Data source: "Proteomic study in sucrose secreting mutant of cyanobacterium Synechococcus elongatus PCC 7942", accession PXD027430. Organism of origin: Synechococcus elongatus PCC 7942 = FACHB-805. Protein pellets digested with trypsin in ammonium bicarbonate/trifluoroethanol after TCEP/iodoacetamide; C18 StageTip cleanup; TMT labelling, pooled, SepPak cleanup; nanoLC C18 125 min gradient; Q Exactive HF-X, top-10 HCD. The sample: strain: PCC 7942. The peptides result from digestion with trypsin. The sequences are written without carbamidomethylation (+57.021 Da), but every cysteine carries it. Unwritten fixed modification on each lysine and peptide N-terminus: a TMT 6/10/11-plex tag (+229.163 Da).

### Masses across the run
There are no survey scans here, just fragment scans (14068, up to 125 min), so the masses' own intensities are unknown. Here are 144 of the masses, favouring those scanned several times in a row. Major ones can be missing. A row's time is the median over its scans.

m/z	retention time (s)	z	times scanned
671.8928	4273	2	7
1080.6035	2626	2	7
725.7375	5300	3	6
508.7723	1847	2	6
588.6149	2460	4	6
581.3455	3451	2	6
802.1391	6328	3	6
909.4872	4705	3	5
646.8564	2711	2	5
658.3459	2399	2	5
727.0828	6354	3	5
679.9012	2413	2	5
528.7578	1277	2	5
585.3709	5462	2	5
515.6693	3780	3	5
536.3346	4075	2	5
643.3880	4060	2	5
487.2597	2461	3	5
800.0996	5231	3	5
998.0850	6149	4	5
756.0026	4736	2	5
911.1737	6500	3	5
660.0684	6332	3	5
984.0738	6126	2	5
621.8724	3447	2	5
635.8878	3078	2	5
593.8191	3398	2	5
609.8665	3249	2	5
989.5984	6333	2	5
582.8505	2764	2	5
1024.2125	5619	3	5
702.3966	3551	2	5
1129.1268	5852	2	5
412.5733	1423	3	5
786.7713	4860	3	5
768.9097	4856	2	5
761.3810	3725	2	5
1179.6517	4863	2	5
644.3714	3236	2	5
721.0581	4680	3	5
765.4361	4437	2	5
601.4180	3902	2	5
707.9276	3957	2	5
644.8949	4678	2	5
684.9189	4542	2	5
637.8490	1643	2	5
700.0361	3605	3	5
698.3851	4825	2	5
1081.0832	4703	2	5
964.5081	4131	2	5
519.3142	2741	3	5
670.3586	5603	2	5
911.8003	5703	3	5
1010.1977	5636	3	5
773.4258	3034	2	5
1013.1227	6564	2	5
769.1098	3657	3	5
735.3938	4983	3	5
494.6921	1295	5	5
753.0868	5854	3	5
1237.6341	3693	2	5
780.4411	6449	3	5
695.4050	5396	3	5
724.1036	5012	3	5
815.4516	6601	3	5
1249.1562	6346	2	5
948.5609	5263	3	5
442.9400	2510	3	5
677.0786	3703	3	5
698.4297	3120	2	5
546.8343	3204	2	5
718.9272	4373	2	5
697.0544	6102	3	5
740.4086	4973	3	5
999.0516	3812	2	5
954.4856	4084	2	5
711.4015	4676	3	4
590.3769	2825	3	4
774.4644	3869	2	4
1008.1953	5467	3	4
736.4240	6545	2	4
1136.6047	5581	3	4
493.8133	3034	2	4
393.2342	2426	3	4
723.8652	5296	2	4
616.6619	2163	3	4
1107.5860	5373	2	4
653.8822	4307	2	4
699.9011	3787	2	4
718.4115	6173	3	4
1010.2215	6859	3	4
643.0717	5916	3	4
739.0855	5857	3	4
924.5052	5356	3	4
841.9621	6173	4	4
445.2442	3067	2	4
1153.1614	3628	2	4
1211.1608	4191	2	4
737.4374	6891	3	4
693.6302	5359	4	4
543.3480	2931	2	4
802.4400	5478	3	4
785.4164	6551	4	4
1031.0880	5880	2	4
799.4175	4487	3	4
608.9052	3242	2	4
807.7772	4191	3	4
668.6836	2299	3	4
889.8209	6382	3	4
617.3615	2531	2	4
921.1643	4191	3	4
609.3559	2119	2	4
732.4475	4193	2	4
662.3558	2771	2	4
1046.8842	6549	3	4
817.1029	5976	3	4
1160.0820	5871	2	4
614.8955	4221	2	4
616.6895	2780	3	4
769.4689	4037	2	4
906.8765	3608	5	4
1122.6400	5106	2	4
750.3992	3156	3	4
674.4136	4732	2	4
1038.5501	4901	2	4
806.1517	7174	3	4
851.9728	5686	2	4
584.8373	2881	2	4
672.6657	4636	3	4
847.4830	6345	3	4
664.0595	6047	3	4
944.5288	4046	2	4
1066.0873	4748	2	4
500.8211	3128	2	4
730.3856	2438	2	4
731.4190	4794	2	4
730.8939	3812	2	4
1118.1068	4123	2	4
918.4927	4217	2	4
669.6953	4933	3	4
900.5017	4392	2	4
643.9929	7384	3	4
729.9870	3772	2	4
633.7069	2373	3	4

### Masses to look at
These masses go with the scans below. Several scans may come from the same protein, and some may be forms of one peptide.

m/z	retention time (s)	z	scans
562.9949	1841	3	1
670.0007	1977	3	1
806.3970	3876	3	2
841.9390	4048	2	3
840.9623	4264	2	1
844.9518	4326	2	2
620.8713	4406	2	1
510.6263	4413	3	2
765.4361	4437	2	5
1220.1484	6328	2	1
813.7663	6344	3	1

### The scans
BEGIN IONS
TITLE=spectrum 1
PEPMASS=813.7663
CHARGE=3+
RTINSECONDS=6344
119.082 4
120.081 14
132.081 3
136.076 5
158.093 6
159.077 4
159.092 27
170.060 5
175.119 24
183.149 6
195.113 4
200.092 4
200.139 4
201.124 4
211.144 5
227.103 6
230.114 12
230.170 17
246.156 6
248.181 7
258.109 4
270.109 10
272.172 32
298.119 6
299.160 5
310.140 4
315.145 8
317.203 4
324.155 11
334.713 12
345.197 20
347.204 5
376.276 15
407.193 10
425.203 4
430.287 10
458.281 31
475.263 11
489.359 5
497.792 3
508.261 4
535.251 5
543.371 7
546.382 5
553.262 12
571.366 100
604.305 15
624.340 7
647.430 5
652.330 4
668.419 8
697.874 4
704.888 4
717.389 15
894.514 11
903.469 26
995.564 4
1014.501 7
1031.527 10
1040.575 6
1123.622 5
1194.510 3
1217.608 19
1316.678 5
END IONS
Annotated peaks: 158.093 [y1-NH3], 159.092 [imm(W)], 175.119 [y1], 183.149 [int LP-CO], 195.113 [int PP], 211.144 [int LP], 227.103 [int PE], 230.114 [int TQ], 230.170 [cleaved tag], 246.156 [y2], 258.109 [int EQ], 315.145 [int WQ], 317.203 [a1], 324.155 [int PPE], 345.197 [b1], 347.204 [y3], 425.203 [int PPET], 430.287 [a2], 458.281 [b2], 475.263 [y4], 543.371 [a3], 553.262 [int PPETQ], 571.366 [b3], 604.305 [y5], 652.330 [int PPETQV], 668.419 [b4], 717.389 [y6], 894.514 [b6], 903.469 [y7], 995.564 [b7], 1014.501 [y8-NH3], 1031.527 [y8], 1123.622 [b8], 1217.608 [y9], 1316.678 [y10]
Possible peptides:
1. DILPPETQVWQWIEQTAR (prob. 0.99)
Protein: Histidine--tRNA ligase (hisS, Q31KX6)

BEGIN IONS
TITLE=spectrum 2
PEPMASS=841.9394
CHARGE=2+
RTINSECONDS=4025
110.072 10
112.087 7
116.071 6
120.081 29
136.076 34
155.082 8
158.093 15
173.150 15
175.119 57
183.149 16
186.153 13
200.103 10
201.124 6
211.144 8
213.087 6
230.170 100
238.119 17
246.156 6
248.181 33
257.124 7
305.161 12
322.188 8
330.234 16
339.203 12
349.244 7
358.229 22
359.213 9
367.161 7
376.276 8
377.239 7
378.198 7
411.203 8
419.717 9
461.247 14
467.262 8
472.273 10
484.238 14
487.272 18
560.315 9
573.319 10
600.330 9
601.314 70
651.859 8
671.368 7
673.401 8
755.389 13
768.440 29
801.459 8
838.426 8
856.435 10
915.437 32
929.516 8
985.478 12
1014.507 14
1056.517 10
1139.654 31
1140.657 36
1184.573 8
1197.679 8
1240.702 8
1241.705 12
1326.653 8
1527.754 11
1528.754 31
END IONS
Annotated peaks: 110.072 [imm(H)], 112.087 [imm(R-NH3)], 116.071 [y1], 213.087 [y2-H2O], 230.170 [cleaved tag], 330.234 [a1], 358.229 [b1], 411.203 [y8-NH3^2+], 419.717 [y8^2+], 838.426 [y8]
Possible peptides:
1. QWMIGRSHGLGDP (prob. 0.90)
Protein: DNA mismatch repair protein MutL (Synpcc7942_1780, Q31MA9)
Another precursor seems to contribute: EQNPGTEAQVTPLQQLVSQAR, 3+, precursor 841.79. Ions: 175.119 [y1], 246.156 [y2], 461.247 [y4], 487.272 [b2], 560.315 [y5], 601.314 [b3], 673.401 [y6], 755.389 [b5], 801.459 [y7], 856.435 [b6], 929.516 [y8], 985.478 [b7], 1056.517 [b8], 1139.654 [y10], 1184.573 [b9], 1240.702 [y11]

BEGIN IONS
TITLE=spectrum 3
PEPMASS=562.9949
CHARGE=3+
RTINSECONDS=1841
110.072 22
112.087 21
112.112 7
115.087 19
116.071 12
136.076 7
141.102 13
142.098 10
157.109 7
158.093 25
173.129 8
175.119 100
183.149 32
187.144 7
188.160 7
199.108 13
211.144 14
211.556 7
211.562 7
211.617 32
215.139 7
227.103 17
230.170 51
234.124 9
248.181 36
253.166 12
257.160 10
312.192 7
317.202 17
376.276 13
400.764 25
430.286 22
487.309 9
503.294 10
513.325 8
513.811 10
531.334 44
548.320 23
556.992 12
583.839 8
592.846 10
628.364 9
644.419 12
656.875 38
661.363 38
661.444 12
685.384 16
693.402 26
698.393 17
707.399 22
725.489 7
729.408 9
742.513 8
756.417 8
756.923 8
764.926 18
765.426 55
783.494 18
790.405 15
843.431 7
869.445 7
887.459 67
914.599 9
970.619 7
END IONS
Annotated peaks: 112.087 [imm(R-NH3)], 157.109 [y1-H2O], 158.093 [y1-NH3], 175.119 [y1], 187.144 [int LT-CO], 199.108 [int PE-CO], 215.139 [int LT], 227.103 [int PE], 230.170 [cleaved tag], 257.160 [y2-NH3], 317.202 [b1], 400.764 [b5^2+], 430.286 [b2], 503.294 [y5], 513.325 [b3-H2O], 513.811 [b7^2+], 531.334 [b3], 556.992 [p-H2O^3+], 583.839 [b9-H2O^2+], 592.846 [b9^2+], 628.364 [b10^2+], 644.419 [b4], 656.875 [b11^2+], 661.363 [y7], 698.393 [b12-H2O^2+], 707.399 [b12^2+], 783.494 [b5-NH3], 790.405 [y8], 869.445 [y9-H2O], 887.459 [y9]
Possible peptides:
1. SLTLRPEGTAGTVR (prob. 0.99)
Protein: Histidine--tRNA ligase (hisS, Q31KX6)

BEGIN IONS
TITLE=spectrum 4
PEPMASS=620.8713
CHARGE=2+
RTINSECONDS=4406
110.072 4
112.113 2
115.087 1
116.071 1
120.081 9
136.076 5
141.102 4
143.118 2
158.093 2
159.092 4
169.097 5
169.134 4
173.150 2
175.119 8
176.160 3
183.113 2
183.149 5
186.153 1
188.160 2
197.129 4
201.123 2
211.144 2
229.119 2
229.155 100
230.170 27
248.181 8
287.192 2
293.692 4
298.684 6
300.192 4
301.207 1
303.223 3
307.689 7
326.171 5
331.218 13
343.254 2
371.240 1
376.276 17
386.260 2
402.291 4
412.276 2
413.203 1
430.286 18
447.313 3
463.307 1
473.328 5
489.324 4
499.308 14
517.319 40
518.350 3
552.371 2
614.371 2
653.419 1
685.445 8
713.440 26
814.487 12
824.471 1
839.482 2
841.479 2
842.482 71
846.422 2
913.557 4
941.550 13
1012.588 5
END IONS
Annotated peaks: 141.102 [int AP-CO], 169.097 [int AP], 169.134 [int PV-CO], 197.129 [int PV], 201.123 [int VE-CO], 211.144 [y2-H2O], 229.119 [int VE], 229.155 [y2], 230.170 [cleaved tag], 300.192 [y3], 303.223 [a1], 326.171 [int PVE], 331.218 [b1], 402.291 [a2], 412.276 [b2-H2O], 413.203 [int SPVE], 430.286 [b2], 489.324 [a3], 499.308 [b3-H2O], 517.319 [b3], 614.371 [b4], 685.445 [a5], 713.440 [b5], 814.487 [a6], 824.471 [b6-H2O], 842.482 [b6], 913.557 [a7], 941.550 [b7], 1012.588 [b8]
Possible peptides:
1. TVSPVEVAPL (prob. 0.99)
Protein: Histidine--tRNA ligase (hisS, Q31KX6)

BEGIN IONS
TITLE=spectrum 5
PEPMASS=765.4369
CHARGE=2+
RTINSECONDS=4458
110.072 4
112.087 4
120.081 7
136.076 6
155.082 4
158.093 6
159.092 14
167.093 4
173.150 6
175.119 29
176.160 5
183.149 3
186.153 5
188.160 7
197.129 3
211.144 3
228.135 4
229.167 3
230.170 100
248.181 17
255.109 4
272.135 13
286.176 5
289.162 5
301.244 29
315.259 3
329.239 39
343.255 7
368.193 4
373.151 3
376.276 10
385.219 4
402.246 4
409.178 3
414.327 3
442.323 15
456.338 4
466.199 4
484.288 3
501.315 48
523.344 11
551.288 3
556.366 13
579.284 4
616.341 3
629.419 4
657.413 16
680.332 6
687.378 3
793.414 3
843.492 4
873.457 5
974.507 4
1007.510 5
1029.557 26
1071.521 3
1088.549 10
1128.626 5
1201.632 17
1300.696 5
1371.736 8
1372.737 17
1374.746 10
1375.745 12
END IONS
Annotated peaks: 112.087 [imm(R-NH3)], 158.093 [y1-NH3], 159.092 [imm(W)], 175.119 [y1], 228.135 [int IN], 230.170 [cleaved tag], 272.135 [y2-NH3], 289.162 [y2], 301.244 [a1], 329.239 [b1], 373.151 [int WAD], 385.219 [y3-NH3], 402.246 [y3], 414.327 [a2], 442.323 [b2], 484.288 [y4-NH3], 501.315 [y4], 556.366 [b3], 616.341 [y5], 629.419 [a4], 657.413 [b4], 687.378 [y6], 843.492 [b5], 873.457 [y7], 974.507 [y8], 1029.557 [b7], 1071.521 [y9-NH3], 1088.549 [y9], 1128.626 [b8], 1201.632 [y10]
Possible peptides:
1. VINTWADVLNR (prob. 0.99)
Protein: Photosystem II protein D1 2 (psbA2, P04997) (or a close relative)

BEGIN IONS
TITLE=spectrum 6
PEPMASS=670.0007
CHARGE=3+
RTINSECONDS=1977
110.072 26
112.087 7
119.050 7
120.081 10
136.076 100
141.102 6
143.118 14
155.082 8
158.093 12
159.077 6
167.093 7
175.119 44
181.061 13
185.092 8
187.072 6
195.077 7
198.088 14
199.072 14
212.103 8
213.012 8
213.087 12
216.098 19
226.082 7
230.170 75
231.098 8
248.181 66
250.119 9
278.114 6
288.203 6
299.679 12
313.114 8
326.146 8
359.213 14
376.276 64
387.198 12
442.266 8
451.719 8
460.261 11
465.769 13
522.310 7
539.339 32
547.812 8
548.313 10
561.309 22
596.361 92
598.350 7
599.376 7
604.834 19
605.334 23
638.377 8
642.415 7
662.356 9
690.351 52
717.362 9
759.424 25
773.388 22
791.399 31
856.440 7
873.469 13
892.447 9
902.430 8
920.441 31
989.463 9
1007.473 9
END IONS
Annotated peaks: 136.076 [imm(Y)], 198.088 [int SQ-H2O], 213.087 [int TE-H2O], 216.098 [int SQ], 230.170 [cleaved tag], 231.098 [int TE], 250.119 [int NY-CO], 278.114 [int NY], 359.213 [b1], 376.276 [y1], 460.261 [b2], 522.310 [y2-NH3], 539.339 [y2], 561.309 [b3], 596.361 [y3], 662.356 [a4], 690.351 [b4], 759.424 [y4], 773.388 [b5-H2O], 791.399 [b5], 856.440 [y5-NH3], 873.469 [y5], 892.447 [a6], 902.430 [b6-H2O], 920.441 [b6], 989.463 [b7-H2O], 1007.473 [b7]
Possible peptides:
1. ETTETESQNYGYK (prob. 0.99)
Protein: Photosystem II protein D1 2 (psbA2, P04997) (or a close relative)

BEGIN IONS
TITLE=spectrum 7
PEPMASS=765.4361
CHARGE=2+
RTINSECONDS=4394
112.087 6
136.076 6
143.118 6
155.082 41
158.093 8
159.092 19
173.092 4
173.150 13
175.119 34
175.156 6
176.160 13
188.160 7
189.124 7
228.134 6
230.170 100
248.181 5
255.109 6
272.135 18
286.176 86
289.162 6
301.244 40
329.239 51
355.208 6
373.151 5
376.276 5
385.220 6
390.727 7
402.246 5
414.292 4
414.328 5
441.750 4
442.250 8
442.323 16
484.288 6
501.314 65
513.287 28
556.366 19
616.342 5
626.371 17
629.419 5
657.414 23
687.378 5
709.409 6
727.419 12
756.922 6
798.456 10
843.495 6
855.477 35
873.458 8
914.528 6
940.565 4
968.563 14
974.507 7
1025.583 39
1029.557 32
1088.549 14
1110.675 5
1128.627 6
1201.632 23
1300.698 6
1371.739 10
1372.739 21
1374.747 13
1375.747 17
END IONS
The same precursor as scan 5. The peaks in common include scan 5's y3, y4, y5, y6, y7, y8, y9 and y10.
Annotated peaks: 112.087 [imm(R-NH3)], 158.093 [y1-NH3], 159.092 [imm(W)], 175.119 [y1], 228.134 [int IN], 230.170 [cleaved tag], 272.135 [y2-NH3], 289.162 [y2], 301.244 [a1], 329.239 [b1], 373.151 [int WAD], 385.220 [y3-NH3], 402.246 [y3], 414.328 [a2], 442.323 [b2], 484.288 [y4-NH3], 501.314 [y4], 556.366 [b3], 616.342 [y5], 629.419 [a4], 657.414 [b4], 687.378 [y6], 756.922 [p-NH3^2+], 843.495 [b5], 873.458 [y7], 914.528 [b6], 974.507 [y8], 1029.557 [b7], 1088.549 [y9], 1128.627 [b8], 1201.632 [y10]
Possible peptides:
1. VINTWADVLNR (prob. 0.99)
Protein: Photosystem II protein D1 2 (psbA2, P04997) (or a close relative)

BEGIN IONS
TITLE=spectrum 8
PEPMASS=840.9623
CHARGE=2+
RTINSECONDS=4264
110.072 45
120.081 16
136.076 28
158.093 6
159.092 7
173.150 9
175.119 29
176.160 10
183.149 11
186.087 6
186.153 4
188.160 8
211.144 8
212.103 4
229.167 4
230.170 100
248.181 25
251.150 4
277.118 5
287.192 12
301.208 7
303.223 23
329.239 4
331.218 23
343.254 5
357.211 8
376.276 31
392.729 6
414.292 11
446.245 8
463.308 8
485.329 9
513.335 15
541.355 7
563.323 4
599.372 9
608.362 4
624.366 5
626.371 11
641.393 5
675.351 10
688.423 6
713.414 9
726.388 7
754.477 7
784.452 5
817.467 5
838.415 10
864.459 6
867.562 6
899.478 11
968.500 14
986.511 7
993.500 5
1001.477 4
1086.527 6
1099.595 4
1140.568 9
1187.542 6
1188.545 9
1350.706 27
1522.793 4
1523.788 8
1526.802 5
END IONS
Annotated peaks: 120.081 [imm(F)], 158.093 [y1-NH3], 175.119 [y1], 230.170 [cleaved tag], 303.223 [a1], 331.218 [b1], 541.355 [b3], 688.423 [b4], 817.467 [b5], 864.459 [y7], 993.500 [y8], 1099.595 [b8-H2O], 1140.568 [y9], 1350.706 [y11]
Possible peptides:
1. TPIFEQTALFER (prob. 0.90)
Protein: Histidine--tRNA ligase (hisS, Q31KX6)
Another precursor seems to contribute: TDTQYYGELTHLLLQHK, 3+, precursor 840.13. Ions: 376.276 [y1], 446.245 [b2], 513.335 [y2], 641.393 [y3], 675.351 [b4], 754.477 [y4], 838.415 [b5], 867.562 [y5], 1001.477 [b6], 1187.542 [b8]

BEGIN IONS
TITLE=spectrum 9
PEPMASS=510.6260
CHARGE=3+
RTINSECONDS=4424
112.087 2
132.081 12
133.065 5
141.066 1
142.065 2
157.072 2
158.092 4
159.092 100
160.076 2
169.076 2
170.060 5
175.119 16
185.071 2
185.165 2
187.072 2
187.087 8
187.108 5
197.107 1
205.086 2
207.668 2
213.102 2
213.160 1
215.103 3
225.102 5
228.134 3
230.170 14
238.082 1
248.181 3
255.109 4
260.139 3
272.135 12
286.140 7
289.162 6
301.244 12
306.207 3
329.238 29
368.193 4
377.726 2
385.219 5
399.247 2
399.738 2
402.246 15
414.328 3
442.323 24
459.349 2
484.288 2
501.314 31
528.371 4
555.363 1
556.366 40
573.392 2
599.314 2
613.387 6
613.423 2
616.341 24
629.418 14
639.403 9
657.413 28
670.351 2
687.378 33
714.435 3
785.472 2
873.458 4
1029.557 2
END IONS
The same neutral mass as scan 7, at another charge. Recurring here: scan 7's b7, y1, y2, y3, y4, y5, y6 and y7.
Annotated peaks: 112.087 [imm(R-NH3)], 158.092 [y1-NH3], 159.092 [imm(W)], 175.119 [y1], 185.165 [int VL-CO], 187.072 [int AD], 187.108 [int DV-CO], 213.160 [int VL], 215.103 [int DV], 228.134 [int IN], 230.170 [cleaved tag], 272.135 [y2-NH3], 286.140 [int ADV], 289.162 [y2], 301.244 [a1], 329.238 [b1], 385.219 [y3-NH3], 402.246 [y3], 414.328 [a2], 442.323 [b2], 484.288 [y4-NH3], 501.314 [y4], 528.371 [a3], 556.366 [b3], 599.314 [y5-NH3], 616.341 [y5], 629.418 [a4], 639.403 [b4-H2O], 657.413 [b4], 670.351 [y6-NH3], 687.378 [y6], 873.458 [y7], 1029.557 [b7]
Possible peptides:
1. VINTWADVLNR (prob. 0.99)
Protein: Photosystem II protein D1 2 (psbA2, P04997) (or a close relative)

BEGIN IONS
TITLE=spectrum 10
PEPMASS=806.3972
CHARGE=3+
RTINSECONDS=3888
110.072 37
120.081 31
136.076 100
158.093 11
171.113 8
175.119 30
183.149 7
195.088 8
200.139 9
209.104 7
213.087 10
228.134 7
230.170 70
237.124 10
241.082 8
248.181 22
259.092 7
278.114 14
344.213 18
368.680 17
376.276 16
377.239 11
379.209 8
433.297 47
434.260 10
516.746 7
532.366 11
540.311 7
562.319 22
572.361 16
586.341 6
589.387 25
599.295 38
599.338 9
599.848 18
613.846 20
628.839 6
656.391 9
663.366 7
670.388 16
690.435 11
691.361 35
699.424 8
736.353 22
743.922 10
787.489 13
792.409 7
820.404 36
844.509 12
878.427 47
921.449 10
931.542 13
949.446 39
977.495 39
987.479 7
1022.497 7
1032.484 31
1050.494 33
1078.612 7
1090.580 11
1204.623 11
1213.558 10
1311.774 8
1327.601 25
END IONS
Annotated peaks: 110.072 [imm(H)], 120.081 [imm(F)], 136.076 [imm(Y)], 158.093 [y1-NH3], 171.113 [int VA], 175.119 [y1], 195.088 [int HG], 200.139 [int NI-CO], 209.104 [int AH], 228.134 [int NI], 230.170 [cleaved tag], 241.082 [int EE-H2O], 259.092 [int EE], 278.114 [int YN], 368.680 [y6^2+], 377.239 [b1], 379.209 [y3], 434.260 [b2], 562.319 [b3], 599.295 [y5], 663.366 [a4], 691.361 [b4], 736.353 [y6], 792.409 [a5], 820.404 [b5], 878.427 [y8], 921.449 [a6], 949.446 [b6], 977.495 [y9], 1022.497 [a7], 1032.484 [b7-H2O], 1050.494 [b7], 1090.580 [y10], 1204.623 [y11], 1213.558 [b8], 1327.601 [b9]
Possible peptides:
1. FGQEEETYNIVAAHGYFGR (prob. 0.99)
Protein: Photosystem II protein D1 2 (psbA2, P04997) (or a close relative)

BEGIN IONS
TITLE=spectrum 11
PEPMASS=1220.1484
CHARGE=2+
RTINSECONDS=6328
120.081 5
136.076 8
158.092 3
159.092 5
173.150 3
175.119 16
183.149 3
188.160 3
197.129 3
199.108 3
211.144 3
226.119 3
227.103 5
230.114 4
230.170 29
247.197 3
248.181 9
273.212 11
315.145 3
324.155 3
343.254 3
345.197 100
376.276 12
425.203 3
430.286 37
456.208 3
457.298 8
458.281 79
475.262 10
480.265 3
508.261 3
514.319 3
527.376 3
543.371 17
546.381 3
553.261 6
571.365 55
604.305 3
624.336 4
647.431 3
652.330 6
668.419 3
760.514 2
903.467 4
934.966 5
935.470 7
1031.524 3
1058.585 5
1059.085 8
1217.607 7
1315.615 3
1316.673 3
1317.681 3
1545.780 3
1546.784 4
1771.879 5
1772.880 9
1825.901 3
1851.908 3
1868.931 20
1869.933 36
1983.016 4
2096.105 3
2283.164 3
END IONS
The same neutral mass as scan 1, in a different charge state and at about the same time. The peaks in common include scan 1's b4, y1, y4, y5, y7, y8, y9 and y10.
Annotated peaks: 158.092 [y1-NH3], 159.092 [imm(W)], 175.119 [y1], 183.149 [int LP-CO], 199.108 [int PE-CO], 211.144 [int LP], 227.103 [int PE], 230.114 [int TQ], 230.170 [cleaved tag], 315.145 [int WQ], 324.155 [int PPE], 345.197 [b1], 425.203 [int PPET], 430.286 [a2], 456.208 [int PETQ], 458.281 [b2], 475.262 [y4], 543.371 [a3], 553.261 [int PPETQ], 571.365 [b3], 604.305 [y5], 652.330 [int PPETQV], 668.419 [b4], 903.467 [y7], 934.966 [y15^2+], 935.470 [y15^2+ isotope], 1031.524 [y8], 1217.607 [y9], 1316.673 [y10], 1317.681 [y10 isotope], 1545.780 [y12], 1546.784 [y12 isotope], 1771.879 [y14], 1772.880 [y14 isotope], 1851.908 [y15-NH3], 1868.931 [y15], 1869.933 [y15 isotope]
Possible peptides:
1. DILPPETQVWQWIEQTAR (prob. 0.99)
Protein: Histidine--tRNA ligase (hisS, Q31KX6)

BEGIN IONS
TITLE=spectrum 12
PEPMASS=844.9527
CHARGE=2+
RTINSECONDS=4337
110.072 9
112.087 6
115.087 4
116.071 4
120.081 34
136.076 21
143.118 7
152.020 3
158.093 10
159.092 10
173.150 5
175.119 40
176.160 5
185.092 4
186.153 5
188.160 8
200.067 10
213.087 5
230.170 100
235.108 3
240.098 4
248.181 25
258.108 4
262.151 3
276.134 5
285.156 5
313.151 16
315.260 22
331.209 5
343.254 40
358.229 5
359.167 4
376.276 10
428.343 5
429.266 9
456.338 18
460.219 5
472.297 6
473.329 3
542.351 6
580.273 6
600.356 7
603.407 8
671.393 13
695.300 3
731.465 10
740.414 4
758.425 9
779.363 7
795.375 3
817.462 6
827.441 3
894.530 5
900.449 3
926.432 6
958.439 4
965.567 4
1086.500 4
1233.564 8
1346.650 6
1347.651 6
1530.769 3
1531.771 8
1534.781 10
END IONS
Annotated peaks: 112.087 [imm(R-NH3)], 120.081 [imm(F)], 136.076 [imm(Y)], 158.093 [y1-NH3], 175.119 [y1], 230.170 [cleaved tag], 262.151 [y2], 315.260 [a1], 343.254 [b1], 359.167 [y3-NH3], 428.343 [a2], 456.338 [b2], 603.407 [b3], 731.465 [b4], 795.375 [y7], 894.530 [b5], 958.439 [y8], 965.567 [b6], 1086.500 [y9], 1233.564 [y10], 1346.650 [y11], 1347.651 [y11 isotope]
Possible peptides:
1. LIFQYASFNNSR (prob. 0.99)
Protein: Photosystem II protein D1 2 (psbA2, P04997) (or a close relative)

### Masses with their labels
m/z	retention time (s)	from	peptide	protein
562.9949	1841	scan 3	SLTLRPEGTAGTVR	hisS
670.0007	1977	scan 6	ETTETESQNYGYK	psbA2 (or a close relative)
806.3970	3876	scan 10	FGQEEETYNIVAAHGYFGR	psbA2 (or a close relative)
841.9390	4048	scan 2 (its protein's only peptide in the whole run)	QWMIGRSHGLGDP	DNA mismatch repair protein MutL (Q31MA9) (rests on one peptide)
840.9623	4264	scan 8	TPIFEQTALFER	hisS
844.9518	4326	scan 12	LIFQYASFNNSR	psbA2 (or a close relative)
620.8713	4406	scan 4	TVSPVEVAPL	hisS
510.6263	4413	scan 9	VINTWADVLNR	psbA2 (or a close relative)
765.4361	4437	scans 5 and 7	VINTWADVLNR	psbA2 (or a close relative)
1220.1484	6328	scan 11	DILPPETQVWQWIEQTAR	hisS
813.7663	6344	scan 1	DILPPETQVWQWIEQTAR	hisS

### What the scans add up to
- Scans 1, 3, 4, 8 and 11: 4 peptides of Histidine--tRNA ligase (hisS, Q31KX6). These scans cover residues 12-29, 42-53, 76-89 and 426-435 of its 435 residues.
- Scans 5, 6, 7, 9, 10 and 12: 4 peptides of Photosystem II protein D1 2 (psbA2, P04997). These scans cover residues 226-269 and 313-323 of its 360 residues. Each could also come from a close relative.